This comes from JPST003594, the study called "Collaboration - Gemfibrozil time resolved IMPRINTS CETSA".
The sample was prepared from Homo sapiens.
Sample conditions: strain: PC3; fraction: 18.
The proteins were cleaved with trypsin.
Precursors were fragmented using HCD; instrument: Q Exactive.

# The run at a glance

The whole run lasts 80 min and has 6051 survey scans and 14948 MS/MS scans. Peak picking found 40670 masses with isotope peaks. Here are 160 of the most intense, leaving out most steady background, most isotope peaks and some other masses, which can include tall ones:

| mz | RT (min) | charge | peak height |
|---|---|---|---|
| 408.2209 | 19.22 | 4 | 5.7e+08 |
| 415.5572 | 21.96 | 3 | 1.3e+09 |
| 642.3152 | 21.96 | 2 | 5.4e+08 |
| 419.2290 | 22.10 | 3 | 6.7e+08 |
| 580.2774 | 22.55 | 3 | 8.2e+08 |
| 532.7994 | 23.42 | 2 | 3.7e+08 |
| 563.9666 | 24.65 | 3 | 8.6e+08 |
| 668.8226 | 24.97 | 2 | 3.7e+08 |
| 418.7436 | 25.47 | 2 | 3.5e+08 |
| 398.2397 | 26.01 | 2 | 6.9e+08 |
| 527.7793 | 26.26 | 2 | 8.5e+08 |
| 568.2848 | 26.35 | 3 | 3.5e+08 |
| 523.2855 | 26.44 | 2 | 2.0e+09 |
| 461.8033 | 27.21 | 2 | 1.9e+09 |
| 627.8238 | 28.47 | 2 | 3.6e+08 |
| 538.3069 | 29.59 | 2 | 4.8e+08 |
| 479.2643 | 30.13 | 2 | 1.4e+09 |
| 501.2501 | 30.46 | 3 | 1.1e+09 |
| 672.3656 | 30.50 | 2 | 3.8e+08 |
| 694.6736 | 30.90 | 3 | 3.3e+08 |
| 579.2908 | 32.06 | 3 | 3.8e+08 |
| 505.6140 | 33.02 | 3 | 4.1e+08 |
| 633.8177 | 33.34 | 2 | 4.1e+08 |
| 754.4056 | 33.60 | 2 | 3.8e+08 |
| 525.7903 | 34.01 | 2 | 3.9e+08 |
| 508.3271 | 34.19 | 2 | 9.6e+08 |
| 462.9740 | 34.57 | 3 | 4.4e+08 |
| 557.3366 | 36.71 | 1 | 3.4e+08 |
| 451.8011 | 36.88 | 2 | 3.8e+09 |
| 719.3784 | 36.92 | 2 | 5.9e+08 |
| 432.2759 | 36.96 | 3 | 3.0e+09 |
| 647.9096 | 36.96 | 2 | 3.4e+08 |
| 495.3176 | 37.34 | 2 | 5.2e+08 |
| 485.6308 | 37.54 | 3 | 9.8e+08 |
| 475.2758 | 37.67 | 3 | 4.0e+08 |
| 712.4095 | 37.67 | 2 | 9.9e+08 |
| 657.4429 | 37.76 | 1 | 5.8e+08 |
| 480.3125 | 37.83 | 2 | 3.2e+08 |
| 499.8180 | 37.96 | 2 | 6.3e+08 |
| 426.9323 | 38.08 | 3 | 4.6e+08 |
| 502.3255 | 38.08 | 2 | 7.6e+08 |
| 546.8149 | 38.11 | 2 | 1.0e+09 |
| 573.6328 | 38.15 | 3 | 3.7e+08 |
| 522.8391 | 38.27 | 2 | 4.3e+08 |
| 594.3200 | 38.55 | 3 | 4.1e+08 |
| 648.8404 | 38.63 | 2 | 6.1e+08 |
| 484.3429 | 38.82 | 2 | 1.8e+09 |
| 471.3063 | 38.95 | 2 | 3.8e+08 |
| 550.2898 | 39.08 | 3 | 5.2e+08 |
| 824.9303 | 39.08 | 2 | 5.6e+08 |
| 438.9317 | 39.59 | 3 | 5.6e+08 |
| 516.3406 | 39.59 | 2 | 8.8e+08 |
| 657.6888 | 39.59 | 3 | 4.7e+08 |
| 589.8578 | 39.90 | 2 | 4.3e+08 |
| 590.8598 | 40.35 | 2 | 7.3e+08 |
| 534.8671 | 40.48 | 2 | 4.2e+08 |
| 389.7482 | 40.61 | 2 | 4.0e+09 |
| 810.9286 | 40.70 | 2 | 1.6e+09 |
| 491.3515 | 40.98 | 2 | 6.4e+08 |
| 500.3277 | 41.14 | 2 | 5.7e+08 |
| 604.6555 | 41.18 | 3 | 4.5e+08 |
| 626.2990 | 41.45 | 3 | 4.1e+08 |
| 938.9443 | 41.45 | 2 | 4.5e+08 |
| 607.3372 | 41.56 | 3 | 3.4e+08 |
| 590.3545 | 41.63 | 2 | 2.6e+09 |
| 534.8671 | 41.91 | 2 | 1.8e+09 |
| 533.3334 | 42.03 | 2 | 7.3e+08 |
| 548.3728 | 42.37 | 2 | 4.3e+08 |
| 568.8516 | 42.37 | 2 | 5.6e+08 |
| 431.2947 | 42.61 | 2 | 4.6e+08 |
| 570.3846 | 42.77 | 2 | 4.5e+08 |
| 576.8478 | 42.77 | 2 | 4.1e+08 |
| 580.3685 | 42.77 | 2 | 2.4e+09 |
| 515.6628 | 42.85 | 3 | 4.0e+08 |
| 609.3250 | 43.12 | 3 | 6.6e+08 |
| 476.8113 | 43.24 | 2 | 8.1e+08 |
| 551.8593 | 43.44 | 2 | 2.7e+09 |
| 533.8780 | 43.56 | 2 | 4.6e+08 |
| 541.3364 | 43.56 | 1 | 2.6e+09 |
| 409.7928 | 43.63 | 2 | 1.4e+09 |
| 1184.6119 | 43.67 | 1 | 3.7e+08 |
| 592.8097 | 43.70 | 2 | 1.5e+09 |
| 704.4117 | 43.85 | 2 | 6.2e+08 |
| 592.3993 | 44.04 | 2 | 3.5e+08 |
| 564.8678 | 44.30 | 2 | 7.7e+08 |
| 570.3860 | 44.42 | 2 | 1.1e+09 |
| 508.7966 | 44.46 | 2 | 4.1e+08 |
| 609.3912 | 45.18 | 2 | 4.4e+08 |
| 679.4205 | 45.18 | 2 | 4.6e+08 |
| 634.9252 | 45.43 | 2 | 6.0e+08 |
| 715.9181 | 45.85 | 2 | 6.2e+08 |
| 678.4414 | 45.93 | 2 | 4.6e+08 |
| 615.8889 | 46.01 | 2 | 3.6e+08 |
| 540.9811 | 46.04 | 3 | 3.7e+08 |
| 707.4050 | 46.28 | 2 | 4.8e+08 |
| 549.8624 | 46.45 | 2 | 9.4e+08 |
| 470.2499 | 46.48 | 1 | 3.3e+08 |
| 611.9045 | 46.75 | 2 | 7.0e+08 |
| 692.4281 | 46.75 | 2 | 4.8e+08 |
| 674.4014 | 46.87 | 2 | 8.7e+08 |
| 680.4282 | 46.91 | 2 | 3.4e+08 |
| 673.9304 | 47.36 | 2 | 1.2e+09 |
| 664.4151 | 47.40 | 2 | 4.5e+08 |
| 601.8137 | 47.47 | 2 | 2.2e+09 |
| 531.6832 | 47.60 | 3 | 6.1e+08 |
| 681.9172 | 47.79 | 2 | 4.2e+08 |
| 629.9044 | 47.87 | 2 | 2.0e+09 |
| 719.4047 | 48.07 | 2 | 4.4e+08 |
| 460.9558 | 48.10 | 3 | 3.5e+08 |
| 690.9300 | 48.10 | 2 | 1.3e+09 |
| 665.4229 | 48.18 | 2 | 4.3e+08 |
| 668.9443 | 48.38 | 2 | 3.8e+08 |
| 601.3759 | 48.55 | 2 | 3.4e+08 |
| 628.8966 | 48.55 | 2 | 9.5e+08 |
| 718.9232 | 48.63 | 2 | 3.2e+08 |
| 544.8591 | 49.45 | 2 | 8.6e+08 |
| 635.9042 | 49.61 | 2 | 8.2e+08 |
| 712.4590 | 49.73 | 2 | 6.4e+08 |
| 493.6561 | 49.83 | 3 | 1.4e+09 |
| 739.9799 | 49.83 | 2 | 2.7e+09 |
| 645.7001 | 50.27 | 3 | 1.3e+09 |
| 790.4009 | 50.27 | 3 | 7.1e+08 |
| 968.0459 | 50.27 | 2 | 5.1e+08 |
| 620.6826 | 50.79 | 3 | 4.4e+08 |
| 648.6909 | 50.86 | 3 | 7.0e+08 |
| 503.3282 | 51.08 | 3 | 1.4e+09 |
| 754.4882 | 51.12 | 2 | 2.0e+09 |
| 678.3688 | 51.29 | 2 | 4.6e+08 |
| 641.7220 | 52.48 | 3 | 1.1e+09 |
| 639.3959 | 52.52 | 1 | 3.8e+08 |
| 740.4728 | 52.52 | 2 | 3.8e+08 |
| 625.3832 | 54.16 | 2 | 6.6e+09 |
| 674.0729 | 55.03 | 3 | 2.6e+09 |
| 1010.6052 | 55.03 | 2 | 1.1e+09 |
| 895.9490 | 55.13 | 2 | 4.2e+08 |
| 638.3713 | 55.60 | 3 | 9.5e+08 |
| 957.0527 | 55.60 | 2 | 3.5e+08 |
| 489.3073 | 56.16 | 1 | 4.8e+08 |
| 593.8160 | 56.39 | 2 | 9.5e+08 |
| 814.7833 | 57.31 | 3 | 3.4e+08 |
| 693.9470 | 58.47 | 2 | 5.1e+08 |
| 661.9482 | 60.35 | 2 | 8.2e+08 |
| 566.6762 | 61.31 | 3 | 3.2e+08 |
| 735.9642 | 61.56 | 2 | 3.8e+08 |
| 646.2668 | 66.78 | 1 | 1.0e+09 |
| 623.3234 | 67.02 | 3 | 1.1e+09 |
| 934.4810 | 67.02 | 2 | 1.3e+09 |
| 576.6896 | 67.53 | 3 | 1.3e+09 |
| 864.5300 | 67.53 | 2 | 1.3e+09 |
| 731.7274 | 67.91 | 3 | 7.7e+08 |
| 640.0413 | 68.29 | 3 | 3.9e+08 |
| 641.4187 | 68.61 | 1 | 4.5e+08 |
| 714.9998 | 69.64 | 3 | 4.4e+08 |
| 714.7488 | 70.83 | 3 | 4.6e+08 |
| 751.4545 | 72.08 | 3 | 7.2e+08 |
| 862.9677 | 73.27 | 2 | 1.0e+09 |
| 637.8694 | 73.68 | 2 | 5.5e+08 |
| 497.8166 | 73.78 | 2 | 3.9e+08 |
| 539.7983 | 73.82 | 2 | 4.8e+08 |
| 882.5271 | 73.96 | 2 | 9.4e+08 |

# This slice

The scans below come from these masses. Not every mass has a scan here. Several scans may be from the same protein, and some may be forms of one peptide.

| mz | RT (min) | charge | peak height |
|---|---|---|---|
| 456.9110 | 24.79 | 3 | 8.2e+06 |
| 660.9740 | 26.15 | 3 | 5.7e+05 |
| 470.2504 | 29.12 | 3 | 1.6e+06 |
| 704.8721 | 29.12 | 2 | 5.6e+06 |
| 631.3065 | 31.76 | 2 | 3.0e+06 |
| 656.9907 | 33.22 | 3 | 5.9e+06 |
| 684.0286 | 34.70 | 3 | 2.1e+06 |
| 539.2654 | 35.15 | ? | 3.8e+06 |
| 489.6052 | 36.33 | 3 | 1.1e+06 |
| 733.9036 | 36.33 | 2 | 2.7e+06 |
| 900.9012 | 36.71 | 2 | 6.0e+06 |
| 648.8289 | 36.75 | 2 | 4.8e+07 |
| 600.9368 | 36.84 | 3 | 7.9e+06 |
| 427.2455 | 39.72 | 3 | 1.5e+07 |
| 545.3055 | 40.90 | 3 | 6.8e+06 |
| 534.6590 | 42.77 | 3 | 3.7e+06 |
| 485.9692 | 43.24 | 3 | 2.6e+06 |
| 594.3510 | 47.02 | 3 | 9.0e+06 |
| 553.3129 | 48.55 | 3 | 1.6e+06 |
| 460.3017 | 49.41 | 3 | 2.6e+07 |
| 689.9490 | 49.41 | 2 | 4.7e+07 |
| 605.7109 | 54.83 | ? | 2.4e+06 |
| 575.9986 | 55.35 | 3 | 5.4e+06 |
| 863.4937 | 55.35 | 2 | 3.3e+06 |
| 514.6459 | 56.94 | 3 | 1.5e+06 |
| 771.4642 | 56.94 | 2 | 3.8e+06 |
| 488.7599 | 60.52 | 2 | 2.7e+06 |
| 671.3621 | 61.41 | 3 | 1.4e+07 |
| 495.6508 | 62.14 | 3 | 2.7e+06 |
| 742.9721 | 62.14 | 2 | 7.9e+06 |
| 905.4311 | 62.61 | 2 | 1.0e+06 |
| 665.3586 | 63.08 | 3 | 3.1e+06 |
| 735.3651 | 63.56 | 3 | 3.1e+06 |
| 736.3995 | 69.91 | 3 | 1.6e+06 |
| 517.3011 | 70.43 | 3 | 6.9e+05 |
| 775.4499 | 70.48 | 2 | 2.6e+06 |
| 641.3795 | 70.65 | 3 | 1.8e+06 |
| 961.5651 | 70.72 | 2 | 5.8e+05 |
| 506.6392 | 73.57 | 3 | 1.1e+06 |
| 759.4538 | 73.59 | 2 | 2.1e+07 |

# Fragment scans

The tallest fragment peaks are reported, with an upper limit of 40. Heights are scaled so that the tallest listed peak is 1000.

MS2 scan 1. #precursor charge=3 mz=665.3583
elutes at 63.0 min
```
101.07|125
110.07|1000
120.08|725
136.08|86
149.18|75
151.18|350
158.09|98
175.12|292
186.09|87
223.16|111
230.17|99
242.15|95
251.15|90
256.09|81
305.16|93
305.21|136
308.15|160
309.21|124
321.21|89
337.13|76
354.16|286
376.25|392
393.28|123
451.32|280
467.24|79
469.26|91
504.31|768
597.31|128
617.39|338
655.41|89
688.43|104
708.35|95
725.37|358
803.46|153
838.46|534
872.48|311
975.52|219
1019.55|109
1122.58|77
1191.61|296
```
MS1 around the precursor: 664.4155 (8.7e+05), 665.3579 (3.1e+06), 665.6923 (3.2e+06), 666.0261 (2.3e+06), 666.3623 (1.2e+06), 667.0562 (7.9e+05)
Putative peptide: [+304.2071]-AQLADS[-18.0106]FHLQQFFR
Confidence: 90%
From: Spectrin alpha chain, non-erythrocytic 1 (SPTAN1, Q13813)
Explained peaks:
101.07,immonium Q
110.07,immonium H
120.08,immonium F
158.09,y1-17
175.12,y1
223.16,internal HL-28
242.15,internal QL
251.15,internal HL
256.09,internal ADS[-18.0106]
305.16,y2-17
305.21,cleaved tag
354.16,internal S[-18.0106]FH
376.25,b1
467.24,internal S[-18.0106]FHL
469.26,y3
504.31,b2
597.31,y4
617.39,b3
688.43,b4
708.35,y5-17
725.37,y5
803.46,b5
838.46,y6
872.48,b6
975.52,y7
1019.55,b7
1122.58,y8
1191.61,y9

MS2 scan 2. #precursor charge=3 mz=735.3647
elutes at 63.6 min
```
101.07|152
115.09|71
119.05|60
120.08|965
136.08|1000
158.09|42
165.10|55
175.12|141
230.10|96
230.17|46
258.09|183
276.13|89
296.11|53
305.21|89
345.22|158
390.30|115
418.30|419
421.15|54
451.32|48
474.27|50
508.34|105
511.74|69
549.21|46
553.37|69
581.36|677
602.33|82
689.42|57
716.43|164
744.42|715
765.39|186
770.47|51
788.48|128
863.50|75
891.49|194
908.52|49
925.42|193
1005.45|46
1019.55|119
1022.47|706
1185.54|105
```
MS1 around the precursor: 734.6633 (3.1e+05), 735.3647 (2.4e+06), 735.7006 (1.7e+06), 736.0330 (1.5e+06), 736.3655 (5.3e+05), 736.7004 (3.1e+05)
Putative peptide: [+304.2071]-LYYFQYPC[+57.0215]YQEGLR
Confidence: 99%
From: DNA dC->dU-editing enzyme APOBEC-3C (APOBEC3C, Q9NRW3)
Explained peaks:
101.07,immonium Q
120.08,immonium F
136.08,immonium Y
158.09,y1-17
175.12,y1
230.10,internal PC[+57.0215]-28
258.09,internal PC[+57.0215]
276.13,internal FQ
305.21,cleaved tag
345.22,y3
390.30,a1
418.30,b1
421.15,internal YPC[+57.0215]
474.27,y4
511.74,y8^2
549.21,internal QYPC[+57.0215]
553.37,a2
581.36,b2
602.33,y5
716.43,a3
744.42,b3
765.39,y6
863.50,a4
891.49,b4
925.42,y7
1005.45,y8-17
1019.55,b5
1022.47,y8
1185.54,y9

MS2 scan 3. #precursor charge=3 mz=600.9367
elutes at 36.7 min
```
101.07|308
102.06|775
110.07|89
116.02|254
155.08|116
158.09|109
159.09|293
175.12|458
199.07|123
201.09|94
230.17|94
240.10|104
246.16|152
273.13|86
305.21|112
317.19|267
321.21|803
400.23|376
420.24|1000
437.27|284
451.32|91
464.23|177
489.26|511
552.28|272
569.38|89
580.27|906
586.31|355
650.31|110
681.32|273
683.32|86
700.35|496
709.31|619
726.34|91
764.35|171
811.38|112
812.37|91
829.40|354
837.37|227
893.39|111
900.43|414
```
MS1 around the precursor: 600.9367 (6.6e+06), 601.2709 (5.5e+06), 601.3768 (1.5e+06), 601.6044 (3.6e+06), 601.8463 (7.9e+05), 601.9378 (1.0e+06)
Putative peptide: [+304.2071]-DC[+57.0215]EQAENWM[+15.9949]AAR
Confidence: 99%
From: Spectrin alpha chain, non-erythrocytic 1 (SPTAN1, Q13813)
Explained peaks:
101.07,immonium Q
102.06,immonium E
158.09,y1-17
159.09,immonium W
175.12,y1
201.09,internal AE
246.16,y2
305.21,cleaved tag
317.19,y3
400.23,y4-64
420.24,b1
464.23,y4
552.28,a2
580.27,b2
586.31,y5-64
650.31,y5
681.32,a3
700.35,y6-64
709.31,b3
764.35,y6
829.40,y7-64
837.37,b4
893.39,y7
900.43,y8-64

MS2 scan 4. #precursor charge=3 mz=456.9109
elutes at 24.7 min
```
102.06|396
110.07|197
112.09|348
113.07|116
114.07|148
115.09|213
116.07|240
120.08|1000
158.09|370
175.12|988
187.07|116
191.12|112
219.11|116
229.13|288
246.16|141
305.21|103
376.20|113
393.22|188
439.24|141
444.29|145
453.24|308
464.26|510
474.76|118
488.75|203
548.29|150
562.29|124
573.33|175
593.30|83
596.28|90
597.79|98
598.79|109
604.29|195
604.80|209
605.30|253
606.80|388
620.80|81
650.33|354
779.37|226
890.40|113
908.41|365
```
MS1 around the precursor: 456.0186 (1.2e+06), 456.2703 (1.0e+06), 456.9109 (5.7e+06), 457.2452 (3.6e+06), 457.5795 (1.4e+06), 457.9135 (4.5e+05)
Putative peptide: [+304.2071]-REEGEAFAR
Confidence: 99%
From: Ras-related protein Rab-2B (RAB2B, Q8WUD1)
Explained peaks:
102.06,immonium E
112.09,immonium R-17
120.08,immonium F
158.09,y1-17
175.12,y1
187.07,internal EG
191.12,internal AF-28
219.11,internal AF
229.13,y2-17
246.16,y2
305.21,cleaved tag
376.20,y3-17
393.22,y3
453.24,b5^2
464.26,y4
488.75,b6^2
562.29,b7^2
573.33,b2-17
593.30,y5
650.33,y6
779.37,y7
890.40,y8-18
908.41,y8

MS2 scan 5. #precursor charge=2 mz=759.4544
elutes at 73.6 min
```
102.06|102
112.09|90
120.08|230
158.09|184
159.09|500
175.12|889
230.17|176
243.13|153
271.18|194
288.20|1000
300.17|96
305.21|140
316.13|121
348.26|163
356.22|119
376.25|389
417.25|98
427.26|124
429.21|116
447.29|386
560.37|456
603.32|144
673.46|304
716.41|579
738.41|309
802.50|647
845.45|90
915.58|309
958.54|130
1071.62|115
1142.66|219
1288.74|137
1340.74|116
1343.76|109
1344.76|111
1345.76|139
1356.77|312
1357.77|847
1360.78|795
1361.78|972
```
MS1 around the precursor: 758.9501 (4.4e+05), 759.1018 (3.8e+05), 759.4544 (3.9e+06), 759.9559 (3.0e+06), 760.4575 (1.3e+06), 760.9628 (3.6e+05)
Putative peptide: [+304.2071]-AALLELWELR
Confidence: 99%
From: Spectrin alpha chain, non-erythrocytic 1 (SPTAN1, Q13813)
Explained peaks:
102.06,immonium E
112.09,immonium R-17
158.09,y1-17
159.09,immonium W
175.12,y1
243.13,internal LE
271.18,y2-17
288.20,y2
300.17,internal LW
305.21,cleaved tag
316.13,internal WE
348.26,a1
356.22,internal LLE
376.25,b1
417.25,y3
427.26,internal ALLE
429.21,internal ELW
447.29,b2
560.37,b3
603.32,y4
673.46,b4
716.41,y5
802.50,b5
845.45,y6
915.58,b6
958.54,y7
1071.62,y8
1142.66,y9

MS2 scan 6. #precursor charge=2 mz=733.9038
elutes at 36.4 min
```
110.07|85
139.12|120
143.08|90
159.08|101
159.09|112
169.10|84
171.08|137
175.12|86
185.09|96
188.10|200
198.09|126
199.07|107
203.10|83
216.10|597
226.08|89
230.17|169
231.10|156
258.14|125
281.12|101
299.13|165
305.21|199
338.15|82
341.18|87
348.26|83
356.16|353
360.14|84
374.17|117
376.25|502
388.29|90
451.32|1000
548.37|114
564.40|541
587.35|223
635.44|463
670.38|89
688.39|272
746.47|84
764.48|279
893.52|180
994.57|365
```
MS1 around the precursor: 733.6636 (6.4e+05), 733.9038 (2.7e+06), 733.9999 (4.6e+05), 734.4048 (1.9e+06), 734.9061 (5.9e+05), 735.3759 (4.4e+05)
Putative peptide: NTTGVTEEALK[+304.2071]
Confidence: 99%
From: Spectrin alpha chain, non-erythrocytic 1 (SPTAN1, Q13813)
Explained peaks:
159.08,internal TG
185.09,internal TT-18
188.10,a2
198.09,b2-18
199.07,b2-17
203.10,internal TT
216.10,b2
231.10,internal TE
258.14,internal TGV
299.13,b3-18
305.21,cleaved tag
356.16,b4-18
360.14,internal TEE
374.17,b4
451.32,y1
564.40,y2
635.44,y3
746.47,y4-18
764.48,y4
893.52,y5
994.57,y6

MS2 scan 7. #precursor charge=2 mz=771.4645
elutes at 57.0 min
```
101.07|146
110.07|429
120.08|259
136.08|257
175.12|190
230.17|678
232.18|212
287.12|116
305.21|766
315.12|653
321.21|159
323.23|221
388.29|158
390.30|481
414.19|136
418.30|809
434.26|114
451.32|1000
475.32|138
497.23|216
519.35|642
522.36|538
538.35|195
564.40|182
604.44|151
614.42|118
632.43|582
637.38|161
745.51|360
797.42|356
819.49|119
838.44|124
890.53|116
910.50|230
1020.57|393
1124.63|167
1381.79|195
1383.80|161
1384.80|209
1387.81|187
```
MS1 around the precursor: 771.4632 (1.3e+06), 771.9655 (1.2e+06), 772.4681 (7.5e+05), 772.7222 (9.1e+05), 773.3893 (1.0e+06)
Putative peptide: [+304.2071]-LTLLC[+57.0215]DAK[+304.2071]
Confidence: 99%
From: Elongator complex protein 6 (ELP6, Q0PNE2)
Explained peaks:
305.21,cleaved tag
390.30,a1
418.30,b1
451.32,y1
519.35,b2
522.36,y2
604.44,a3
614.42,b3-18
632.43,b3
745.51,b4
797.42,y4
910.50,y5
1020.57,b6
1124.63,y7

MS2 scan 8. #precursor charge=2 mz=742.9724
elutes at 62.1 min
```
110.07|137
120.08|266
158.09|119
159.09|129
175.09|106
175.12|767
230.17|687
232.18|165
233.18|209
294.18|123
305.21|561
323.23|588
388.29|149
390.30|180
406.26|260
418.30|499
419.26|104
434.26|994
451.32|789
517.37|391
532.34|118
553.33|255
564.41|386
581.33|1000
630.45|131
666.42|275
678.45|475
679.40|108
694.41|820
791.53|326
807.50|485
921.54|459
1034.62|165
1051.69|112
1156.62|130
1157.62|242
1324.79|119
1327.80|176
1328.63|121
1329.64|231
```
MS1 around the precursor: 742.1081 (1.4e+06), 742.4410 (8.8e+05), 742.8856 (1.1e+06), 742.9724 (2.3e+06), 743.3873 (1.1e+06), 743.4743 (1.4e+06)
Putative peptide: [+304.2071]-EFILNLK[+304.2071]
Confidence: 99%
From: Neurolysin, mitochondrial (NLN, Q9BYT8)
Explained peaks:
120.08,immonium F
305.21,cleaved tag
406.26,a1
434.26,b1
451.32,y1
553.33,a2
564.41,y2
581.33,b2
666.42,a3
678.45,y3
694.41,b3
791.53,y4
807.50,b4
921.54,b5
1034.62,b6
1051.69,y6

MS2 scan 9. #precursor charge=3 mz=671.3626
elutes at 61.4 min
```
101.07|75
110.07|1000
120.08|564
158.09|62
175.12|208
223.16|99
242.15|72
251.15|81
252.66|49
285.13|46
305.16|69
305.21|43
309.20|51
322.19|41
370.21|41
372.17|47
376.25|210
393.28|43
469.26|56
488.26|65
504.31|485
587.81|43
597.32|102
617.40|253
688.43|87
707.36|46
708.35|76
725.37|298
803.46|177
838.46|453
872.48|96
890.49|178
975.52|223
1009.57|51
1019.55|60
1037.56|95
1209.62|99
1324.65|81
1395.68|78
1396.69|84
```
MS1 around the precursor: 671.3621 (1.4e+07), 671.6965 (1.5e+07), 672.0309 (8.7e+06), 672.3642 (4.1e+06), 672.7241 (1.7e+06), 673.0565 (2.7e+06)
Compared with scan 1, this peptide measures about 18.01 Da heavier. Recurring here: that scan's b4, b5, y1, y3, y4, y5, y6 and y7. Moved by the same mass: scan 1's b6 to 890.49, b7 to 1037.56, y9 to 1209.62.
Putative peptide: [+304.2071]-AQLADSFHLQQFFR
Confidence: 99%
From: Spectrin alpha chain, non-erythrocytic 1 (SPTAN1, Q13813)
Explained peaks:
101.07,immonium Q
110.07,immonium H
120.08,immonium F
158.09,y1-17
175.12,y1
223.16,internal HL-28
242.15,internal QL
251.15,internal HL
285.13,internal FH
305.16,y2-17
305.21,cleaved tag
322.19,y2
370.21,internal LQQ
372.17,internal SFH
376.25,b1
469.26,y3
488.26,y7^2
504.31,b2
587.81,b8^2
597.32,y4
617.40,b3
688.43,b4
708.35,y5-17
725.37,y5
803.46,b5
838.46,y6
872.48,b6-18
890.49,b6
975.52,y7
1009.57,a7
1019.55,b7-18
1037.56,b7
1209.62,y9
1324.65,y10
1395.68,y11
1396.69,y11 iso1

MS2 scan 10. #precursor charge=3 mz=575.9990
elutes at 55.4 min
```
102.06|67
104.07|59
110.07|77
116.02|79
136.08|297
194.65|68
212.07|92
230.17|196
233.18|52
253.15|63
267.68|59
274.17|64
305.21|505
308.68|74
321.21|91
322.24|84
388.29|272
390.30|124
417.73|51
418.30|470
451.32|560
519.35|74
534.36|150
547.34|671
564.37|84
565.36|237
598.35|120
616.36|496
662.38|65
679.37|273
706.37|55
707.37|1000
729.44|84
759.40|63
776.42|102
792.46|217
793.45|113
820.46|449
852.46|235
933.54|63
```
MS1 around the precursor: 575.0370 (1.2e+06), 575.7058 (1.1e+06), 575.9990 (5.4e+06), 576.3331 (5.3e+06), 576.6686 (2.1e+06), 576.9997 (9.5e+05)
Putative peptide: [+304.2071]-LEC[+57.0215]LLNNNK[+304.2071]
Confidence: 99%
From: DDB1- and CUL4-associated factor 7 (DCAF7, P61962)
Explained peaks:
102.06,immonium E
305.21,cleaved tag
390.30,a1
418.30,b1
451.32,y1
519.35,a2
547.34,b2
565.36,y2
662.38,y3-17
679.37,a3
707.37,b3
776.42,y4-17
792.46,a4
793.45,y4
820.46,b4
933.54,b5

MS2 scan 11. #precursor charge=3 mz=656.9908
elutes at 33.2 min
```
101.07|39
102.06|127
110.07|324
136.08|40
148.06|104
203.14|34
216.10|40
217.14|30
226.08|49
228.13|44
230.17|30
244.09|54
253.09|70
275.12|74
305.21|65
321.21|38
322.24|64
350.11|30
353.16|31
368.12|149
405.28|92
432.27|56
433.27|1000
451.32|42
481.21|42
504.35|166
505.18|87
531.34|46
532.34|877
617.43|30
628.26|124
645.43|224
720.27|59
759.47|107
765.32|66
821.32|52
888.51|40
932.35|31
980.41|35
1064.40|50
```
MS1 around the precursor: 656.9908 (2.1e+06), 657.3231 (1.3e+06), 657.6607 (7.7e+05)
Putative peptide: [+304.2071]-QVINETSQHHDDLE
Confidence: 99%
From: Vimentin (VIM, P08670)
Explained peaks:
101.07,immonium Q
102.06,immonium E
110.07,immonium H
148.06,y1
216.10,internal SQ
226.08,internal NE-18
228.13,internal IN
244.09,internal NE
253.09,internal HD
275.12,internal HH
305.21,cleaved tag
353.16,internal SQH
368.12,internal HDD
405.28,a1
433.27,b1
481.21,internal HDDL
504.35,a2
505.18,internal HHDD
532.34,b2
617.43,a3
628.26,y5
645.43,b3
759.47,b4
765.32,y6
888.51,b5
980.41,y8

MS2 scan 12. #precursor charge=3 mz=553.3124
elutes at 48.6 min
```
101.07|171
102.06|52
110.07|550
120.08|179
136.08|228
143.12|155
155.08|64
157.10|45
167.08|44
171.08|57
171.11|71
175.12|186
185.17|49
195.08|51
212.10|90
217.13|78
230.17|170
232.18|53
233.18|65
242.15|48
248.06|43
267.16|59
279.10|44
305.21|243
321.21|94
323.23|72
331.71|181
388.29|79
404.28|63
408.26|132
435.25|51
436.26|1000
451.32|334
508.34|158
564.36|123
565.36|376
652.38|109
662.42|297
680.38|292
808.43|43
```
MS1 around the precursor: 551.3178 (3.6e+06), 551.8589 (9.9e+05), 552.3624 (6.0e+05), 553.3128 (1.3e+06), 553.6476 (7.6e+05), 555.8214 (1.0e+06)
Putative peptide: [+304.2071]-MPFQTSPGGK[+304.2071]
Confidence: 99%
From: Methyl-CpG-binding protein 2 (MECP2, P51608)
Explained peaks:
101.07,immonium Q
120.08,immonium F
155.08,internal PG
212.10,internal PGG
305.21,cleaved tag
331.71,y4^2
408.26,a1
436.26,b1
451.32,y1
508.34,y2
565.36,y3
652.38,a3
662.42,y4
680.38,b3
808.43,b4

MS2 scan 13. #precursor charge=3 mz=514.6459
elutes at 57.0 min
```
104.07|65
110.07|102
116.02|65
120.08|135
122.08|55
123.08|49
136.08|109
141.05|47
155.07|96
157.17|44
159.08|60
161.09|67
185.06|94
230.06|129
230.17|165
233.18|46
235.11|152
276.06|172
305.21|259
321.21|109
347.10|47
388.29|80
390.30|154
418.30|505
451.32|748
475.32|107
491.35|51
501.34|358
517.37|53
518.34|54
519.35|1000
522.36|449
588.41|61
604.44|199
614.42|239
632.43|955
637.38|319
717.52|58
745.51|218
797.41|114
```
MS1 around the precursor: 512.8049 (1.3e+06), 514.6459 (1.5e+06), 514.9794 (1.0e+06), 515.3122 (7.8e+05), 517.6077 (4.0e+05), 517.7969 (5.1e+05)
The same neutral mass as scan 7, at another charge and at about the same time. Shared peaks include scan 7's b1, b2, b3, b4, y1, y2 and y4.
Putative peptide: [+304.2071]-LTLLC[+57.0215]DAK[+304.2071]
Confidence: 99%
From: Elongator complex protein 6 (ELP6, Q0PNE2)
Explained peaks:
276.06,internal C[+57.0215]D
305.21,cleaved tag
347.10,internal C[+57.0215]DA
390.30,a1
418.30,b1
451.32,y1
491.35,a2
501.34,b2-18
519.35,b2
522.36,y2
604.44,a3
614.42,b3-18
632.43,b3
637.38,y3
717.52,a4
745.51,b4
797.41,y4

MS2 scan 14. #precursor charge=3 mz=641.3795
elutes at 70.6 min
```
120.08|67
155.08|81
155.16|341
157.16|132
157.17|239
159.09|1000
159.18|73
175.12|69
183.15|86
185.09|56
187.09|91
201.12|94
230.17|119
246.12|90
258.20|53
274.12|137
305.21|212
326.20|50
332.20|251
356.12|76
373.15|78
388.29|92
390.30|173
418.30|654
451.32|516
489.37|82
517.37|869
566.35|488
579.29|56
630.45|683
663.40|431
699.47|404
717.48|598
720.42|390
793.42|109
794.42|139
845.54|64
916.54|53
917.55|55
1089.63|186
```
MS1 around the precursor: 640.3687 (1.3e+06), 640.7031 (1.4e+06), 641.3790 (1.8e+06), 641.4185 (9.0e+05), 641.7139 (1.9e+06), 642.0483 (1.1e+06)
Putative peptide: [+304.2071]-LVLSWADLGPDK[+304.2071]
Confidence: 99%
From: PX domain-containing protein kinase-like protein (PXK, Q7Z7A4)
Explained peaks:
155.08,internal GP
159.09,immonium W
201.12,internal LS
246.12,internal SW-28
274.12,internal SW
305.21,cleaved tag
332.20,y3^2
373.15,internal WAD
390.30,a1
418.30,b1
451.32,y1
489.37,a2
517.37,b2
566.35,y2
630.45,b3
663.40,y3
699.47,b4-18
717.48,b4
720.42,y4
1089.63,b7

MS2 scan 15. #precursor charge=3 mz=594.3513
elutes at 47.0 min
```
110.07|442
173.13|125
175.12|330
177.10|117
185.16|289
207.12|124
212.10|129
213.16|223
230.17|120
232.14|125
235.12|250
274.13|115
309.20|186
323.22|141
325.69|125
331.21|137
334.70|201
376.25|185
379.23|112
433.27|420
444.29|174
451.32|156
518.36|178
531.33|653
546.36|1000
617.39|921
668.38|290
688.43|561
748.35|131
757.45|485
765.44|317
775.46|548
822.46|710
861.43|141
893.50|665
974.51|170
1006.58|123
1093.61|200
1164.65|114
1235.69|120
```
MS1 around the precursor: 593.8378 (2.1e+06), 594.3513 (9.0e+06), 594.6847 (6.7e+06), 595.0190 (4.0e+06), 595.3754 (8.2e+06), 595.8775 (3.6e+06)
Putative peptide: [+304.2071]-AGLAASLAGPHSIVGR
Confidence: 99%
From: Extracellular superoxide dismutase [Cu-Zn] (SOD3, P08294)
Explained peaks:
110.07,immonium H
175.12,y1
185.16,internal IV-28
207.12,internal PH-28
213.16,internal IV
232.14,y2
235.12,internal PH
325.69,y6-18^2
331.21,y3
334.70,y6^2
376.25,b1
433.27,b2
444.29,y4
518.36,a3
531.33,y5
546.36,b3
617.39,b4
668.38,y6
688.43,b5
757.45,b6-18
765.44,y7
775.46,b6
822.46,y8
893.50,y9
1006.58,y10
1093.61,y11
1164.65,y12
1235.69,y13

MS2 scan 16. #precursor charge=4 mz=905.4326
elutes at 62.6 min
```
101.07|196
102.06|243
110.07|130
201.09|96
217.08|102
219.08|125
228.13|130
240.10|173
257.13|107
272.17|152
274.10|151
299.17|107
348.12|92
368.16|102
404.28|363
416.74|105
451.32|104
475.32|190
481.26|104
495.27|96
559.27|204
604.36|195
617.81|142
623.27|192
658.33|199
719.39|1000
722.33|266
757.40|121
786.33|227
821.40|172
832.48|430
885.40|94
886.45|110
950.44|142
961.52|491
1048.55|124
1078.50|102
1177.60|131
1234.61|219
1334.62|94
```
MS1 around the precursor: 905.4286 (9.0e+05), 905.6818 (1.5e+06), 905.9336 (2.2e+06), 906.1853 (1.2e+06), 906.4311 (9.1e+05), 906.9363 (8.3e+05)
Putative peptide: [+304.2071]-VAEDLESEGLM[+15.9949]AEEVQAVQQQEVYGMM[+31.9898]PR
Confidence: 25%
Alternative assignments: [+304.2071]-VAEDLESEGLM[+15.9949]AEEVQAVQQQEVYGM[+31.9898]MPR, 15%; another sequence or form, 60%
Localization is not certain.
From: Spectrin alpha chain, non-erythrocytic 1 (SPTAN1, Q13813), if the peptide is right
Explained peaks (first sequence):
101.07,immonium Q
102.06,immonium E
201.09,internal AE
217.08,internal ES
219.08,internal M[+15.9949]A
228.13,internal VQ
257.13,internal QQ
272.17,y2
274.10,internal SEG
299.17,internal VQA
348.12,internal M[+15.9949]AE
404.28,b1
475.32,b2
604.36,b3
623.27,y5
719.39,b4
786.33,y6
832.48,b5
885.40,y7
961.52,b6
1048.55,b7
1177.60,b8
1234.61,b9

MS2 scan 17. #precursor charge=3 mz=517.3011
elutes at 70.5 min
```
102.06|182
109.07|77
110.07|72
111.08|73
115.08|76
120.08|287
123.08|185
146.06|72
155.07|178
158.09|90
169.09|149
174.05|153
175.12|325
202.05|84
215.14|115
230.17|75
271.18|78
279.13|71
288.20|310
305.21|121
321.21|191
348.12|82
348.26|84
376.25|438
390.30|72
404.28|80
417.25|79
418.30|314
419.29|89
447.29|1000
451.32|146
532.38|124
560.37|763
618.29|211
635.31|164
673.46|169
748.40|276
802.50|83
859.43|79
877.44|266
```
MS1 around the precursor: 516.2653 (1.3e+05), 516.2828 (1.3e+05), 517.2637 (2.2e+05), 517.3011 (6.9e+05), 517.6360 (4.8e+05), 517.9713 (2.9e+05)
Relative to scan 5, the neutral mass is about 31.99 Da heavier. Recurring here: scan 5's b1, b2, b3, b4, b5, y1, y2 and y3. Moved by the same mass: that scan's y4 to 635.31, y5 to 748.40, y6 to 877.44.
Putative peptide: [+304.2071]-AALLELW[+31.9898]ELR
Confidence: 90%
From: Spectrin alpha chain, non-erythrocytic 1 (SPTAN1, Q13813)
Explained peaks:
102.06,immonium E
158.09,y1-17
175.12,y1
271.18,y2-17
288.20,y2
305.21,cleaved tag
348.12,internal W[+31.9898]E
348.26,a1
376.25,b1
417.25,y3
419.29,a2
447.29,b2
532.38,a3
560.37,b3
618.29,y4-17
635.31,y4
673.46,b4
748.40,y5
802.50,b5
859.43,y6-18
877.44,y6

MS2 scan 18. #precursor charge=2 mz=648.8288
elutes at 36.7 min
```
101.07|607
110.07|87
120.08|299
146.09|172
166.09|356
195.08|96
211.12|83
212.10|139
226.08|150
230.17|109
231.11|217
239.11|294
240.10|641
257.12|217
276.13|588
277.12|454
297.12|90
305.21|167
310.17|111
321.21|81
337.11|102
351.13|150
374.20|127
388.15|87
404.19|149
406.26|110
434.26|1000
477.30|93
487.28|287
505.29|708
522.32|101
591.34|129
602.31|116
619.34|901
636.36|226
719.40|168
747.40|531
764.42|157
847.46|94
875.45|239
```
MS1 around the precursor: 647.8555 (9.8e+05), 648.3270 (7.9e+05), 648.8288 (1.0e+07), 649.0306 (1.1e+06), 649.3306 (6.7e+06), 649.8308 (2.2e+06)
Putative peptide: [+304.2071]-EANQQQQF
Confidence: 99%
From: Spectrin alpha chain, non-erythrocytic 1 (SPTAN1, Q13813)
Explained peaks:
101.07,immonium Q
120.08,immonium F
166.09,y1
257.12,internal QQ
276.13,y2-18
277.12,y2-17
305.21,cleaved tag
404.19,y3-18
406.26,a1
434.26,b1
477.30,a2
487.28,b2-18
505.29,b2
591.34,a3
602.31,b3-17
619.34,b3
719.40,a4
747.40,b4
847.46,a5
875.45,b5

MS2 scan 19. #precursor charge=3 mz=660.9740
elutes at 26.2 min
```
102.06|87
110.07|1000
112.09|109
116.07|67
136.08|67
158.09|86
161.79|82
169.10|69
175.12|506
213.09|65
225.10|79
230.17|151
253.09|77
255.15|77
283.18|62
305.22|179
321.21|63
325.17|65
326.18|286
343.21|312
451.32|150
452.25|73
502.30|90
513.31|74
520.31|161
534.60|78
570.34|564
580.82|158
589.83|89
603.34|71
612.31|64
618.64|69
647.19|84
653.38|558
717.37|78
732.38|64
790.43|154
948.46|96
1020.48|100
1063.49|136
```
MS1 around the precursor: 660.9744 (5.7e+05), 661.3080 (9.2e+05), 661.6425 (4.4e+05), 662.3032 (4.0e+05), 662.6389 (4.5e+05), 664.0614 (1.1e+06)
Putative peptide: [+304.2071]-GGTM[+15.9949]ETDDHM[+15.9949]GGIPAR
Confidence: 90%
From: Phosphatidylinositol 4-phosphate 5-kinase type-1 alpha (PIP5K1A, Q99755) (or a close relative)
Explained peaks:
102.06,immonium E
110.07,immonium H
112.09,immonium R-17
158.09,y1-17
169.10,internal PA
175.12,y1
225.10,internal DH-28
253.09,internal DH
305.22,cleaved tag
326.18,y3-17
343.21,y3
502.30,b3-18
513.31,y5
520.31,b3
570.34,y6
603.34,b4-64
653.38,y7-64
717.37,y7
732.38,b5-64
790.43,y8-64
948.46,b7-64
1020.48,y10-64
1063.49,b8-64

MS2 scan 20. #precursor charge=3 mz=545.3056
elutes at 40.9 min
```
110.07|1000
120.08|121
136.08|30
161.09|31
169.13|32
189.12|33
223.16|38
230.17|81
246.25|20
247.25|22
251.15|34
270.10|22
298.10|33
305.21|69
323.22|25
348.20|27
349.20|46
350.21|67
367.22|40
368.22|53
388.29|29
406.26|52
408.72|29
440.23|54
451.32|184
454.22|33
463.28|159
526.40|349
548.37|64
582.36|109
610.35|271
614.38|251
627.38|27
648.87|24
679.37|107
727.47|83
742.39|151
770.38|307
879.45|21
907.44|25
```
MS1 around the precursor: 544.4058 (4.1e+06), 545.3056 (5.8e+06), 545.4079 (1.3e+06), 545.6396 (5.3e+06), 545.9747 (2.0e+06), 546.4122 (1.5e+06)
Putative peptide: [+304.2071]-TGFC[+57.0215]HLYK[+304.2071]
Confidence: 99%
From: Dipeptidyl peptidase 9 (DPP9, Q86TI2)
Explained peaks:
110.07,immonium H
120.08,immonium F
136.08,immonium Y
223.16,internal HL-28
251.15,internal HL
270.10,internal C[+57.0215]H-28
298.10,internal C[+57.0215]H
305.21,cleaved tag
406.26,b1
451.32,y1
454.22,b5^2
463.28,b2
582.36,a3
610.35,b3
614.38,y2
727.47,y3
742.39,a4
770.38,b4
879.45,a5
907.44,b5

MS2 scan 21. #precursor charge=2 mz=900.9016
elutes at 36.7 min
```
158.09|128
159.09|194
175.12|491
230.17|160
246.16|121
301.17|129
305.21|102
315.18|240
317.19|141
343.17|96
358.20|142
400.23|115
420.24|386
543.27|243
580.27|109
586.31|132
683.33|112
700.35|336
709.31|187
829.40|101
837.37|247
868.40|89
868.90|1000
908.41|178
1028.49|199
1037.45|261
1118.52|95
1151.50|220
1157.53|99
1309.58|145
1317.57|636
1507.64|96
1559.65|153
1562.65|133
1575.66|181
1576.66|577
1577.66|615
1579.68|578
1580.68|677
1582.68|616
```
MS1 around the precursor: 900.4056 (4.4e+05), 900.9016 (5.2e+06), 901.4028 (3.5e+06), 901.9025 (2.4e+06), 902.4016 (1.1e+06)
Same neutral mass as scan 3, at another charge and at about the same time. Recurring here: that scan's b1, b2, b3, b4, y1, y2 and y3.
Putative peptide: [+304.2071]-DC[+57.0215]EQAENWM[+15.9949]AAR
Confidence: 99%
From: Spectrin alpha chain, non-erythrocytic 1 (SPTAN1, Q13813)
Explained peaks:
158.09,y1-17
159.09,immonium W
175.12,y1
246.16,y2
305.21,cleaved tag
317.19,y3
400.23,y4-64
420.24,b1
580.27,b2
586.31,y5-64
700.35,y6-64
709.31,b3
829.40,y7-64
837.37,b4
868.90,precursor-64^2
908.41,b5
1028.49,y9-64
1037.45,b6
1151.50,b7
1157.53,y10-64
1317.57,y11-64

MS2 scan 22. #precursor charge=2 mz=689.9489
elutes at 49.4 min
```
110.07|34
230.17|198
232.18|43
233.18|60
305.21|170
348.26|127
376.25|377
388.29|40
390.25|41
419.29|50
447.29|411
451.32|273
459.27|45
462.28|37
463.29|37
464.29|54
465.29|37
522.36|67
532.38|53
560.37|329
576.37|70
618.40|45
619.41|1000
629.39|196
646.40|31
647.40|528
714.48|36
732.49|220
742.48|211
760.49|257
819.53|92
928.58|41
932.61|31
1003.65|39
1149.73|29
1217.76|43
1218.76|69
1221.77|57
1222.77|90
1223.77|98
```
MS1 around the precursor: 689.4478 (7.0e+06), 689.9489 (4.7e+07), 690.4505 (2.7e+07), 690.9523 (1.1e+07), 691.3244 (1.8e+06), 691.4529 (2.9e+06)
Putative peptide: [+304.2071]-AALSLPAK[+304.2071]
Confidence: 99%
From: Nucleolar and coiled-body phosphoprotein 1 (NOLC1, Q14978)
Explained peaks:
305.21,cleaved tag
348.26,a1
376.25,b1
419.29,a2
447.29,b2
451.32,y1
522.36,y2
532.38,a3
560.37,b3
619.41,y3
629.39,b4-18
647.40,b4
714.48,y4-18
732.49,y4
742.48,b5-18
760.49,b5
819.53,y5
928.58,b7
932.61,y6
1003.65,y7

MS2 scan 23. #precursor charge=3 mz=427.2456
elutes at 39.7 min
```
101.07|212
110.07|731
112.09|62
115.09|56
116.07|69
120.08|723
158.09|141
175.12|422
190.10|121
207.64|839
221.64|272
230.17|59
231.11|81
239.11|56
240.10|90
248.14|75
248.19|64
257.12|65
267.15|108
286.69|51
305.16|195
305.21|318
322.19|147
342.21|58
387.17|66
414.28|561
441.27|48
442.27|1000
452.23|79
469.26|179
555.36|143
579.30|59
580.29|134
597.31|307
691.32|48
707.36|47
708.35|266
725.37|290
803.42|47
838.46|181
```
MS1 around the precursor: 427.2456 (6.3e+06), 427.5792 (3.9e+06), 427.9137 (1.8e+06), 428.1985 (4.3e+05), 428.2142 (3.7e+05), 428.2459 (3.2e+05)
Against scan 9, the neutral mass is about 732.35 Da lighter. The peaks in common include scan 9's y1, y2, y3, y4, y5 and y6. Shifted by that mass, divided by the ion's charge: scan 9's b8^2 to 221.64 (b1^2 here).
Putative peptide: [+304.2071]-HLQQFFR
Confidence: 99%
From: Spectrin alpha chain, non-erythrocytic 1 (SPTAN1, Q13813)
Explained peaks:
101.07,immonium Q
110.07,immonium H
112.09,immonium R-17
120.08,immonium F
158.09,y1-17
175.12,y1
221.64,b1^2
257.12,internal QQ
305.16,y2-17
305.21,cleaved tag
322.19,y2
342.21,b3^2
414.28,a1
442.27,b1
452.23,y3-17
469.26,y3
555.36,b2
579.30,y4-18
580.29,y4-17
597.31,y4
708.35,y5-17
725.37,y5
838.46,y6

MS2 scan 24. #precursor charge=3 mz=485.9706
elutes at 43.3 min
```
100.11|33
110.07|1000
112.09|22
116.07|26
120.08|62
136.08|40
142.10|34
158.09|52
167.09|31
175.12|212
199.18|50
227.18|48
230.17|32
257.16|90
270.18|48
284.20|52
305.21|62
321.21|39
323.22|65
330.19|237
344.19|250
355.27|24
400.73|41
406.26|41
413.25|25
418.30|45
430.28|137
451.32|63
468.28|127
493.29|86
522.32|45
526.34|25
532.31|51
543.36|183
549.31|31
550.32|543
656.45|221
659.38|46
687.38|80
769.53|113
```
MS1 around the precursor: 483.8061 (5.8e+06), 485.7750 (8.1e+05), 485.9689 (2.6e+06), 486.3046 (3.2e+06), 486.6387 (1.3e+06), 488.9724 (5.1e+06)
Putative peptide: [+304.2071]-TSGHLLLGVVR
Confidence: 99%
From: Double-strand-break repair protein rad21 homolog (RAD21, O60216) (or a close relative)
Explained peaks:
110.07,immonium H
112.09,immonium R-17
158.09,y1-17
175.12,y1
199.18,internal LL-28
227.18,internal LL
257.16,y2-17
270.18,internal LGV
284.20,internal LLG
305.21,cleaved tag
344.19,b4^2
400.73,b5^2
406.26,b1
413.25,y4-17
430.28,y4
493.29,b2
522.32,a3
526.34,y5-17
532.31,b3-18
543.36,y5
550.32,b3
656.45,y6
659.38,a4
687.38,b4
769.53,y7

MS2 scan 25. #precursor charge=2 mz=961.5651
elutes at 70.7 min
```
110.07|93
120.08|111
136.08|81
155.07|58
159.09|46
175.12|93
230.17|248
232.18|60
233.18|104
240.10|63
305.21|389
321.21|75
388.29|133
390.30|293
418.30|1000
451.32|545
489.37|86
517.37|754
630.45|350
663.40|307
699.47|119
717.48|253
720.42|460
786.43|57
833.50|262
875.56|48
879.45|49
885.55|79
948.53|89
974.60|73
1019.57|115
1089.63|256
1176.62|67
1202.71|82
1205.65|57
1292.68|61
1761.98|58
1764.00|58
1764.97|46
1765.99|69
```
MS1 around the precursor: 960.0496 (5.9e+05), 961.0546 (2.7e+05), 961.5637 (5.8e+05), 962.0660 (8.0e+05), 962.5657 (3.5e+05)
The same neutral mass as scan 14, at another charge and at about the same time. Recurring here: that scan's b1, b2, b3, b4, b7, y1, y3 and y4.
Putative peptide: [+304.2071]-LVLSWADLGPDK[+304.2071]
Confidence: 99%
From: PX domain-containing protein kinase-like protein (PXK, Q7Z7A4)
Explained peaks:
159.09,immonium W
305.21,cleaved tag
390.30,a1
418.30,b1
451.32,y1
489.37,a2
517.37,b2
630.45,b3
663.40,y3
699.47,b4-18
717.48,b4
720.42,y4
833.50,y5
885.55,b5-18
948.53,y6
974.60,b6
1019.57,y7
1089.63,b7
1202.71,b8
1205.65,y8
1292.68,y9

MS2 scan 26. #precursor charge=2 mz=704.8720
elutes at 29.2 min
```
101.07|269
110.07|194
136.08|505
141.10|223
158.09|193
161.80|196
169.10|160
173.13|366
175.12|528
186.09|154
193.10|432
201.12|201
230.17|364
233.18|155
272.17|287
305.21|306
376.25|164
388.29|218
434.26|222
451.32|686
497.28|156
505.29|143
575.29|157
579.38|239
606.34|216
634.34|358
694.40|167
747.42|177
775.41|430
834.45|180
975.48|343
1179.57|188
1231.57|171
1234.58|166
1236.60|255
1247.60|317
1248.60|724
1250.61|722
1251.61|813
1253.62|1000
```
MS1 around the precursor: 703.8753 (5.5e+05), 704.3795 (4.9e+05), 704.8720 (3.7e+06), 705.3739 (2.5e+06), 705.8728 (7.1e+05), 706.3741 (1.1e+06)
Putative peptide: [+304.2071]-EAELSANQSR
Confidence: 99%
From: Spectrin alpha chain, non-erythrocytic 1 (SPTAN1, Q13813)
Explained peaks:
101.07,immonium Q
158.09,y1-17
175.12,y1
305.21,cleaved tag
434.26,b1
505.29,b2
575.29,y5
606.34,a3
634.34,b3
747.42,b4
775.41,y7
834.45,b5
975.48,y9

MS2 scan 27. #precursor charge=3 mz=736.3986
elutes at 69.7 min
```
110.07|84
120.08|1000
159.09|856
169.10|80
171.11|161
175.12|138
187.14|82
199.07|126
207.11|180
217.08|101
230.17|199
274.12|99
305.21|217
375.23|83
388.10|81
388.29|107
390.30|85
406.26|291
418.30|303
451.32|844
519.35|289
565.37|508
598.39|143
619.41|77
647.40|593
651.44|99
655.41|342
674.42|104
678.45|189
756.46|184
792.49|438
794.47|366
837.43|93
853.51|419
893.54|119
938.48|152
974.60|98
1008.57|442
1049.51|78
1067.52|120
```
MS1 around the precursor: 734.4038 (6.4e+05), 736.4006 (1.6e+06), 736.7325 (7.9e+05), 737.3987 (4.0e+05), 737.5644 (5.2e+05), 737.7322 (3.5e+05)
Putative peptide: [+304.2071]-TIQFVDWC[+57.0215]PTGFK[+304.2071]
Confidence: 99%
From: Tubulin alpha-1A chain (TUBA1A, Q71U36) (or a close relative)
Explained peaks:
120.08,immonium F
159.09,immonium W
305.21,cleaved tag
406.26,b1
451.32,y1
519.35,b2
598.39,y2
619.41,a3
647.40,b3
655.41,y3
756.46,y4
794.47,b4
853.51,y5
893.54,b5
1008.57,b6

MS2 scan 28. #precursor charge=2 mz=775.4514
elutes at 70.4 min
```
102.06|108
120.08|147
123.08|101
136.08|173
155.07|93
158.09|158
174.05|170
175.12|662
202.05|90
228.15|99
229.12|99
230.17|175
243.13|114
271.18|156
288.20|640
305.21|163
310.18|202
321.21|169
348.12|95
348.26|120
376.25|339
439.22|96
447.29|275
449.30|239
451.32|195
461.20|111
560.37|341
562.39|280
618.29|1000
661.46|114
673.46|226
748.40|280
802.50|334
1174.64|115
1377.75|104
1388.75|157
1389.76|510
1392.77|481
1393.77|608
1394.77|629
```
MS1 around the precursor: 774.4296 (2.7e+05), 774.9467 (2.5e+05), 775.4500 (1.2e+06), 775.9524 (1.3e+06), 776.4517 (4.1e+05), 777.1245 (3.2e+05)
The same neutral mass as scan 17, at another charge and at about the same time. The peaks in common include scan 17's b1, b2, b3, b4, b5, y1, y2 and y5.
Putative peptide: [+304.2071]-AALLELW[+31.9898]ELR
Confidence: 85%
Alternative assignments: another sequence or form, 15%
From: Spectrin alpha chain, non-erythrocytic 1 (SPTAN1, Q13813)
Explained peaks:
102.06,immonium E
158.09,y1-17
175.12,y1
243.13,internal LE
271.18,y2-17
288.20,y2
305.21,cleaved tag
348.12,internal W[+31.9898]E
348.26,a1
376.25,b1
447.29,b2
461.20,internal ELW[+31.9898]
560.37,b3
618.29,y4-17
673.46,b4
748.40,y5
802.50,b5
1174.64,y9

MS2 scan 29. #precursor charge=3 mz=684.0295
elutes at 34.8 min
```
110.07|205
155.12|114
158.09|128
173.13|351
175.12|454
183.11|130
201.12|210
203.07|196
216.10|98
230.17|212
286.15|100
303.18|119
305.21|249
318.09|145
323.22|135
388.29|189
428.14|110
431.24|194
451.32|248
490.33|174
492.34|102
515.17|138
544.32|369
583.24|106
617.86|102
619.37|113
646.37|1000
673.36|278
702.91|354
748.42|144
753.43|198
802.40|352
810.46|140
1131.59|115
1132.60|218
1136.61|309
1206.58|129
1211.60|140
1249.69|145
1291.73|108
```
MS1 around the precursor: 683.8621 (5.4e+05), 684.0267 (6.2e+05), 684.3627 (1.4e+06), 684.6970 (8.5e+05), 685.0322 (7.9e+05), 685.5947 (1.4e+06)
Putative peptide: LSDDNTIGK[+304.2071]EEIQQR
Confidence: 99%
From: Spectrin alpha chain, non-erythrocytic 1 (SPTAN1, Q13813)
Explained peaks:
158.09,y1-17
173.13,a2
175.12,y1
183.11,b2-18
201.12,b2
203.07,internal SD
216.10,internal NT
286.15,y2-17
303.18,y2
305.21,cleaved tag
318.09,internal SDD
431.24,y3
490.33,internal GK[+304.2071]
544.32,y4
617.86,y7^2
619.37,internal GK[+304.2071]E
646.37,y8^2
673.36,y5
702.91,y9^2
748.42,internal GK[+304.2071]EE
753.43,y10^2
802.40,y6
810.46,y11^2
1291.73,y8

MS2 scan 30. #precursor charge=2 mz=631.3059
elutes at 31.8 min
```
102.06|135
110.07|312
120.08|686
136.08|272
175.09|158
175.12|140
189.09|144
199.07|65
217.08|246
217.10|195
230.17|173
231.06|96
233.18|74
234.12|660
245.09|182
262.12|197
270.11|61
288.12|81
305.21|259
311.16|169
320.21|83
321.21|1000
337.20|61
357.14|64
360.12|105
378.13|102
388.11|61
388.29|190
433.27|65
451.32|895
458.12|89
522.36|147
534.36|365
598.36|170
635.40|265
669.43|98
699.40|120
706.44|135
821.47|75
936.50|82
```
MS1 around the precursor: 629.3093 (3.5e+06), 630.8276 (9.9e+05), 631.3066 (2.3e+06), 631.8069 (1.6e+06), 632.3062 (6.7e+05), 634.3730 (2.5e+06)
Putative peptide: NFDDATM[+15.9949]K[+304.2071]
Confidence: 99%
From: Calponin-2 (CNN2, Q99439)
Explained peaks:
120.08,immonium F
234.12,a2
245.09,b2-17
262.12,b2
270.11,internal DAT-18
288.12,internal DAT
305.21,cleaved tag
360.12,b3-17
378.13,internal FDD
451.32,y1
534.36,y2-64
598.36,y2
635.40,y3-64
699.40,y3
706.44,y4-64
821.47,y5-64
936.50,y6-64

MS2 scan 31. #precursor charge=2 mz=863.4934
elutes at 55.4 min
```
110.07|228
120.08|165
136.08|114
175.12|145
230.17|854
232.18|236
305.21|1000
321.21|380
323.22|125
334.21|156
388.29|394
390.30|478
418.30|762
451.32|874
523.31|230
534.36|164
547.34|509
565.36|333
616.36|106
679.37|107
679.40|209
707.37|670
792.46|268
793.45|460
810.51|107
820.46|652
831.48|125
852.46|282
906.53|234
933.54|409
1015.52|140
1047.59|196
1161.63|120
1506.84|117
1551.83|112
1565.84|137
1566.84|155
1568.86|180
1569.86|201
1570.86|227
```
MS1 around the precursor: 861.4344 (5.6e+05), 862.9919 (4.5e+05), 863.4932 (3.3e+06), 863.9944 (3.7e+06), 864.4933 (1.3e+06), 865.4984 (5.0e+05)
Same neutral mass as scan 10, at another charge and at about the same time. Recurring here: scan 10's b1, b2, b3, b4, b5, y1, y2 and y4.
Putative peptide: [+304.2071]-LEC[+57.0215]LLNNNK[+304.2071]
Confidence: 99%
From: DDB1- and CUL4-associated factor 7 (DCAF7, P61962)
Explained peaks:
305.21,cleaved tag
390.30,a1
418.30,b1
451.32,y1
547.34,b2
565.36,y2
679.37,a3
679.40,y3
707.37,b3
792.46,a4
793.45,y4
820.46,b4
906.53,y5
933.54,b5
1047.59,b6
1161.63,b7

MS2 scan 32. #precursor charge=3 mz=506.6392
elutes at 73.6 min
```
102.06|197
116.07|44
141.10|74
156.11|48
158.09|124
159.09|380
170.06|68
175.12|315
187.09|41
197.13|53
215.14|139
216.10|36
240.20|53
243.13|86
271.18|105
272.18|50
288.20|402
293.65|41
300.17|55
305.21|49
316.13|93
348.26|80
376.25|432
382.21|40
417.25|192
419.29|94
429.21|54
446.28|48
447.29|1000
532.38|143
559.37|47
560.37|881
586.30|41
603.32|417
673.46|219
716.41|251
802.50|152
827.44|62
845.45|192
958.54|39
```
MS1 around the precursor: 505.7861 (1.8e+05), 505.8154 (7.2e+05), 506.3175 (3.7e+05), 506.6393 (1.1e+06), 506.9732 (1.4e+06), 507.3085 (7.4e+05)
Same neutral mass as scan 5, in a different charge state and at about the same time. The peaks in common include that scan's b5, y1, y2, y3, y4, y5, y6 and y7.
Putative peptide: [+304.2071]-AALLELWELR
Confidence: 99%
From: Spectrin alpha chain, non-erythrocytic 1 (SPTAN1, Q13813)
Explained peaks:
102.06,immonium E
158.09,y1-17
159.09,immonium W
175.12,y1
215.14,internal LE-28
243.13,internal LE
271.18,y2-17
272.18,internal LW-28
288.20,y2
293.65,y4-17^2
300.17,internal LW
305.21,cleaved tag
316.13,internal WE
348.26,a1
376.25,b1
417.25,y3
419.29,a2
429.21,internal ELW
447.29,b2
532.38,a3
560.37,b3
586.30,y4-17
603.32,y4
673.46,b4
716.41,y5
802.50,b5
827.44,y6-18
845.45,y6
958.54,y7

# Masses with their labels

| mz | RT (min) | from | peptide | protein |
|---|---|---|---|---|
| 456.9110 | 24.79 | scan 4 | [+304.2071]-REEGEAFAR | RAB2B |
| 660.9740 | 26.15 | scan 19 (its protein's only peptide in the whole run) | [+304.2071]-GGTM[+15.9949]ETDDHM[+15.9949]GGIPAR | PIP5K1A (or a close relative) (rests on one peptide) |
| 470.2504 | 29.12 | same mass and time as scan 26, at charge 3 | [+304.2071]-EAELSANQSR | SPTAN1 |
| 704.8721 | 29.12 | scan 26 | [+304.2071]-EAELSANQSR | SPTAN1 |
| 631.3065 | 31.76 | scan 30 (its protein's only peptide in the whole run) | NFDDATM[+15.9949]K[+304.2071] | CNN2 (rests on one peptide) |
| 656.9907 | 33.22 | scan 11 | [+304.2071]-QVINETSQHHDDLE | VIM |
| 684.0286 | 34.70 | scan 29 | LSDDNTIGK[+304.2071]EEIQQR | SPTAN1 |
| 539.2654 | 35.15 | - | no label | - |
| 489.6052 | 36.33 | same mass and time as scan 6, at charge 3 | NTTGVTEEALK[+304.2071] | SPTAN1 |
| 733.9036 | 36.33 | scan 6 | NTTGVTEEALK[+304.2071] | SPTAN1 |
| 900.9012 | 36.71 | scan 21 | [+304.2071]-DC[+57.0215]EQAENWM[+15.9949]AAR | SPTAN1 |
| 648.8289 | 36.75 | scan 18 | [+304.2071]-EANQQQQF | SPTAN1 |
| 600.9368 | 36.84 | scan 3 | [+304.2071]-DC[+57.0215]EQAENWM[+15.9949]AAR | SPTAN1 |
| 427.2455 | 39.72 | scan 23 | [+304.2071]-HLQQFFR | SPTAN1 |
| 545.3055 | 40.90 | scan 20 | [+304.2071]-TGFC[+57.0215]HLYK[+304.2071] | DPP9 |
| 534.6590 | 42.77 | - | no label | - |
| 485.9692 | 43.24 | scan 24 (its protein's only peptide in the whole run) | [+304.2071]-TSGHLLLGVVR | RAD21 (or a close relative) (rests on one peptide) |
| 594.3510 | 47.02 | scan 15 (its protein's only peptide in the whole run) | [+304.2071]-AGLAASLAGPHSIVGR | SOD3 (rests on one peptide) |
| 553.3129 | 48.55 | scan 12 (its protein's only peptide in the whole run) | [+304.2071]-MPFQTSPGGK[+304.2071] | MECP2 (rests on one peptide) |
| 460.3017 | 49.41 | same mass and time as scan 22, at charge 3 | [+304.2071]-AALSLPAK[+304.2071] | NOLC1 |
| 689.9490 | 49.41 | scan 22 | [+304.2071]-AALSLPAK[+304.2071] | NOLC1 |
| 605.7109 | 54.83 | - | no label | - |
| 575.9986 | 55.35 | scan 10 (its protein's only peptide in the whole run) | [+304.2071]-LEC[+57.0215]LLNNNK[+304.2071] | DCAF7 (rests on one peptide) |
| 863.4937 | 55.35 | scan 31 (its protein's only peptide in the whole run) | [+304.2071]-LEC[+57.0215]LLNNNK[+304.2071] | DCAF7 (rests on one peptide) |
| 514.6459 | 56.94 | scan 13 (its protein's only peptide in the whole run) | [+304.2071]-LTLLC[+57.0215]DAK[+304.2071] | ELP6 (rests on one peptide) |
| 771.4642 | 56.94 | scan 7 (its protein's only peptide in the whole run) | [+304.2071]-LTLLC[+57.0215]DAK[+304.2071] | ELP6 (rests on one peptide) |
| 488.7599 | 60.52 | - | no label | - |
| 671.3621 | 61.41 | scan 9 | [+304.2071]-AQLADSFHLQQFFR | SPTAN1 |
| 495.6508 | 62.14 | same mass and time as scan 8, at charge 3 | [+304.2071]-EFILNLK[+304.2071] | NLN |
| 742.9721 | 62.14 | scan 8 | [+304.2071]-EFILNLK[+304.2071] | NLN |
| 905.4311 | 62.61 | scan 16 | [+304.2071]-VAEDLESEGLM[+15.9949]AEEVQAVQQQEVYGMM[+31.9898]PR (only a guess) | SPTAN1, if the peptide is right |
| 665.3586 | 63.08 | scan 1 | [+304.2071]-AQLADS[-18.0106]FHLQQFFR | SPTAN1 |
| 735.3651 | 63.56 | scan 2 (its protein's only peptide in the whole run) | [+304.2071]-LYYFQYPC[+57.0215]YQEGLR | APOBEC3C (rests on one peptide) |
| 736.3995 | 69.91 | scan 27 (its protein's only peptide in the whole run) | [+304.2071]-TIQFVDWC[+57.0215]PTGFK[+304.2071] | TUBA1A (or a close relative) (rests on one peptide) |
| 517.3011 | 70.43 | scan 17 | [+304.2071]-AALLELW[+31.9898]ELR | SPTAN1 |
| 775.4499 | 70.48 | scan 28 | [+304.2071]-AALLELW[+31.9898]ELR | SPTAN1 |
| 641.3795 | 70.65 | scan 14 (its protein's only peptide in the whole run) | [+304.2071]-LVLSWADLGPDK[+304.2071] | PXK (rests on one peptide) |
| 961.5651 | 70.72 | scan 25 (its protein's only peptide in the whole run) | [+304.2071]-LVLSWADLGPDK[+304.2071] | PXK (rests on one peptide) |
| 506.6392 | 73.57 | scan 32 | [+304.2071]-AALLELWELR | SPTAN1 |
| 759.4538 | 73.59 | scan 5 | [+304.2071]-AALLELWELR | SPTAN1 |

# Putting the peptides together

- Scans 1, 3, 5, 6, 9, 17, 18, 21, 23, 26, 28, 29 and 32: 8 peptides of Spectrin alpha chain, non-erythrocytic 1 (SPTAN1, Q13813). These scans cover residues 450-459, 567-580, 618-627, 676-683, 1453-1464, 1830-1844 and 2316-2326 of its 2472 residues. Scan 16 may belong here too.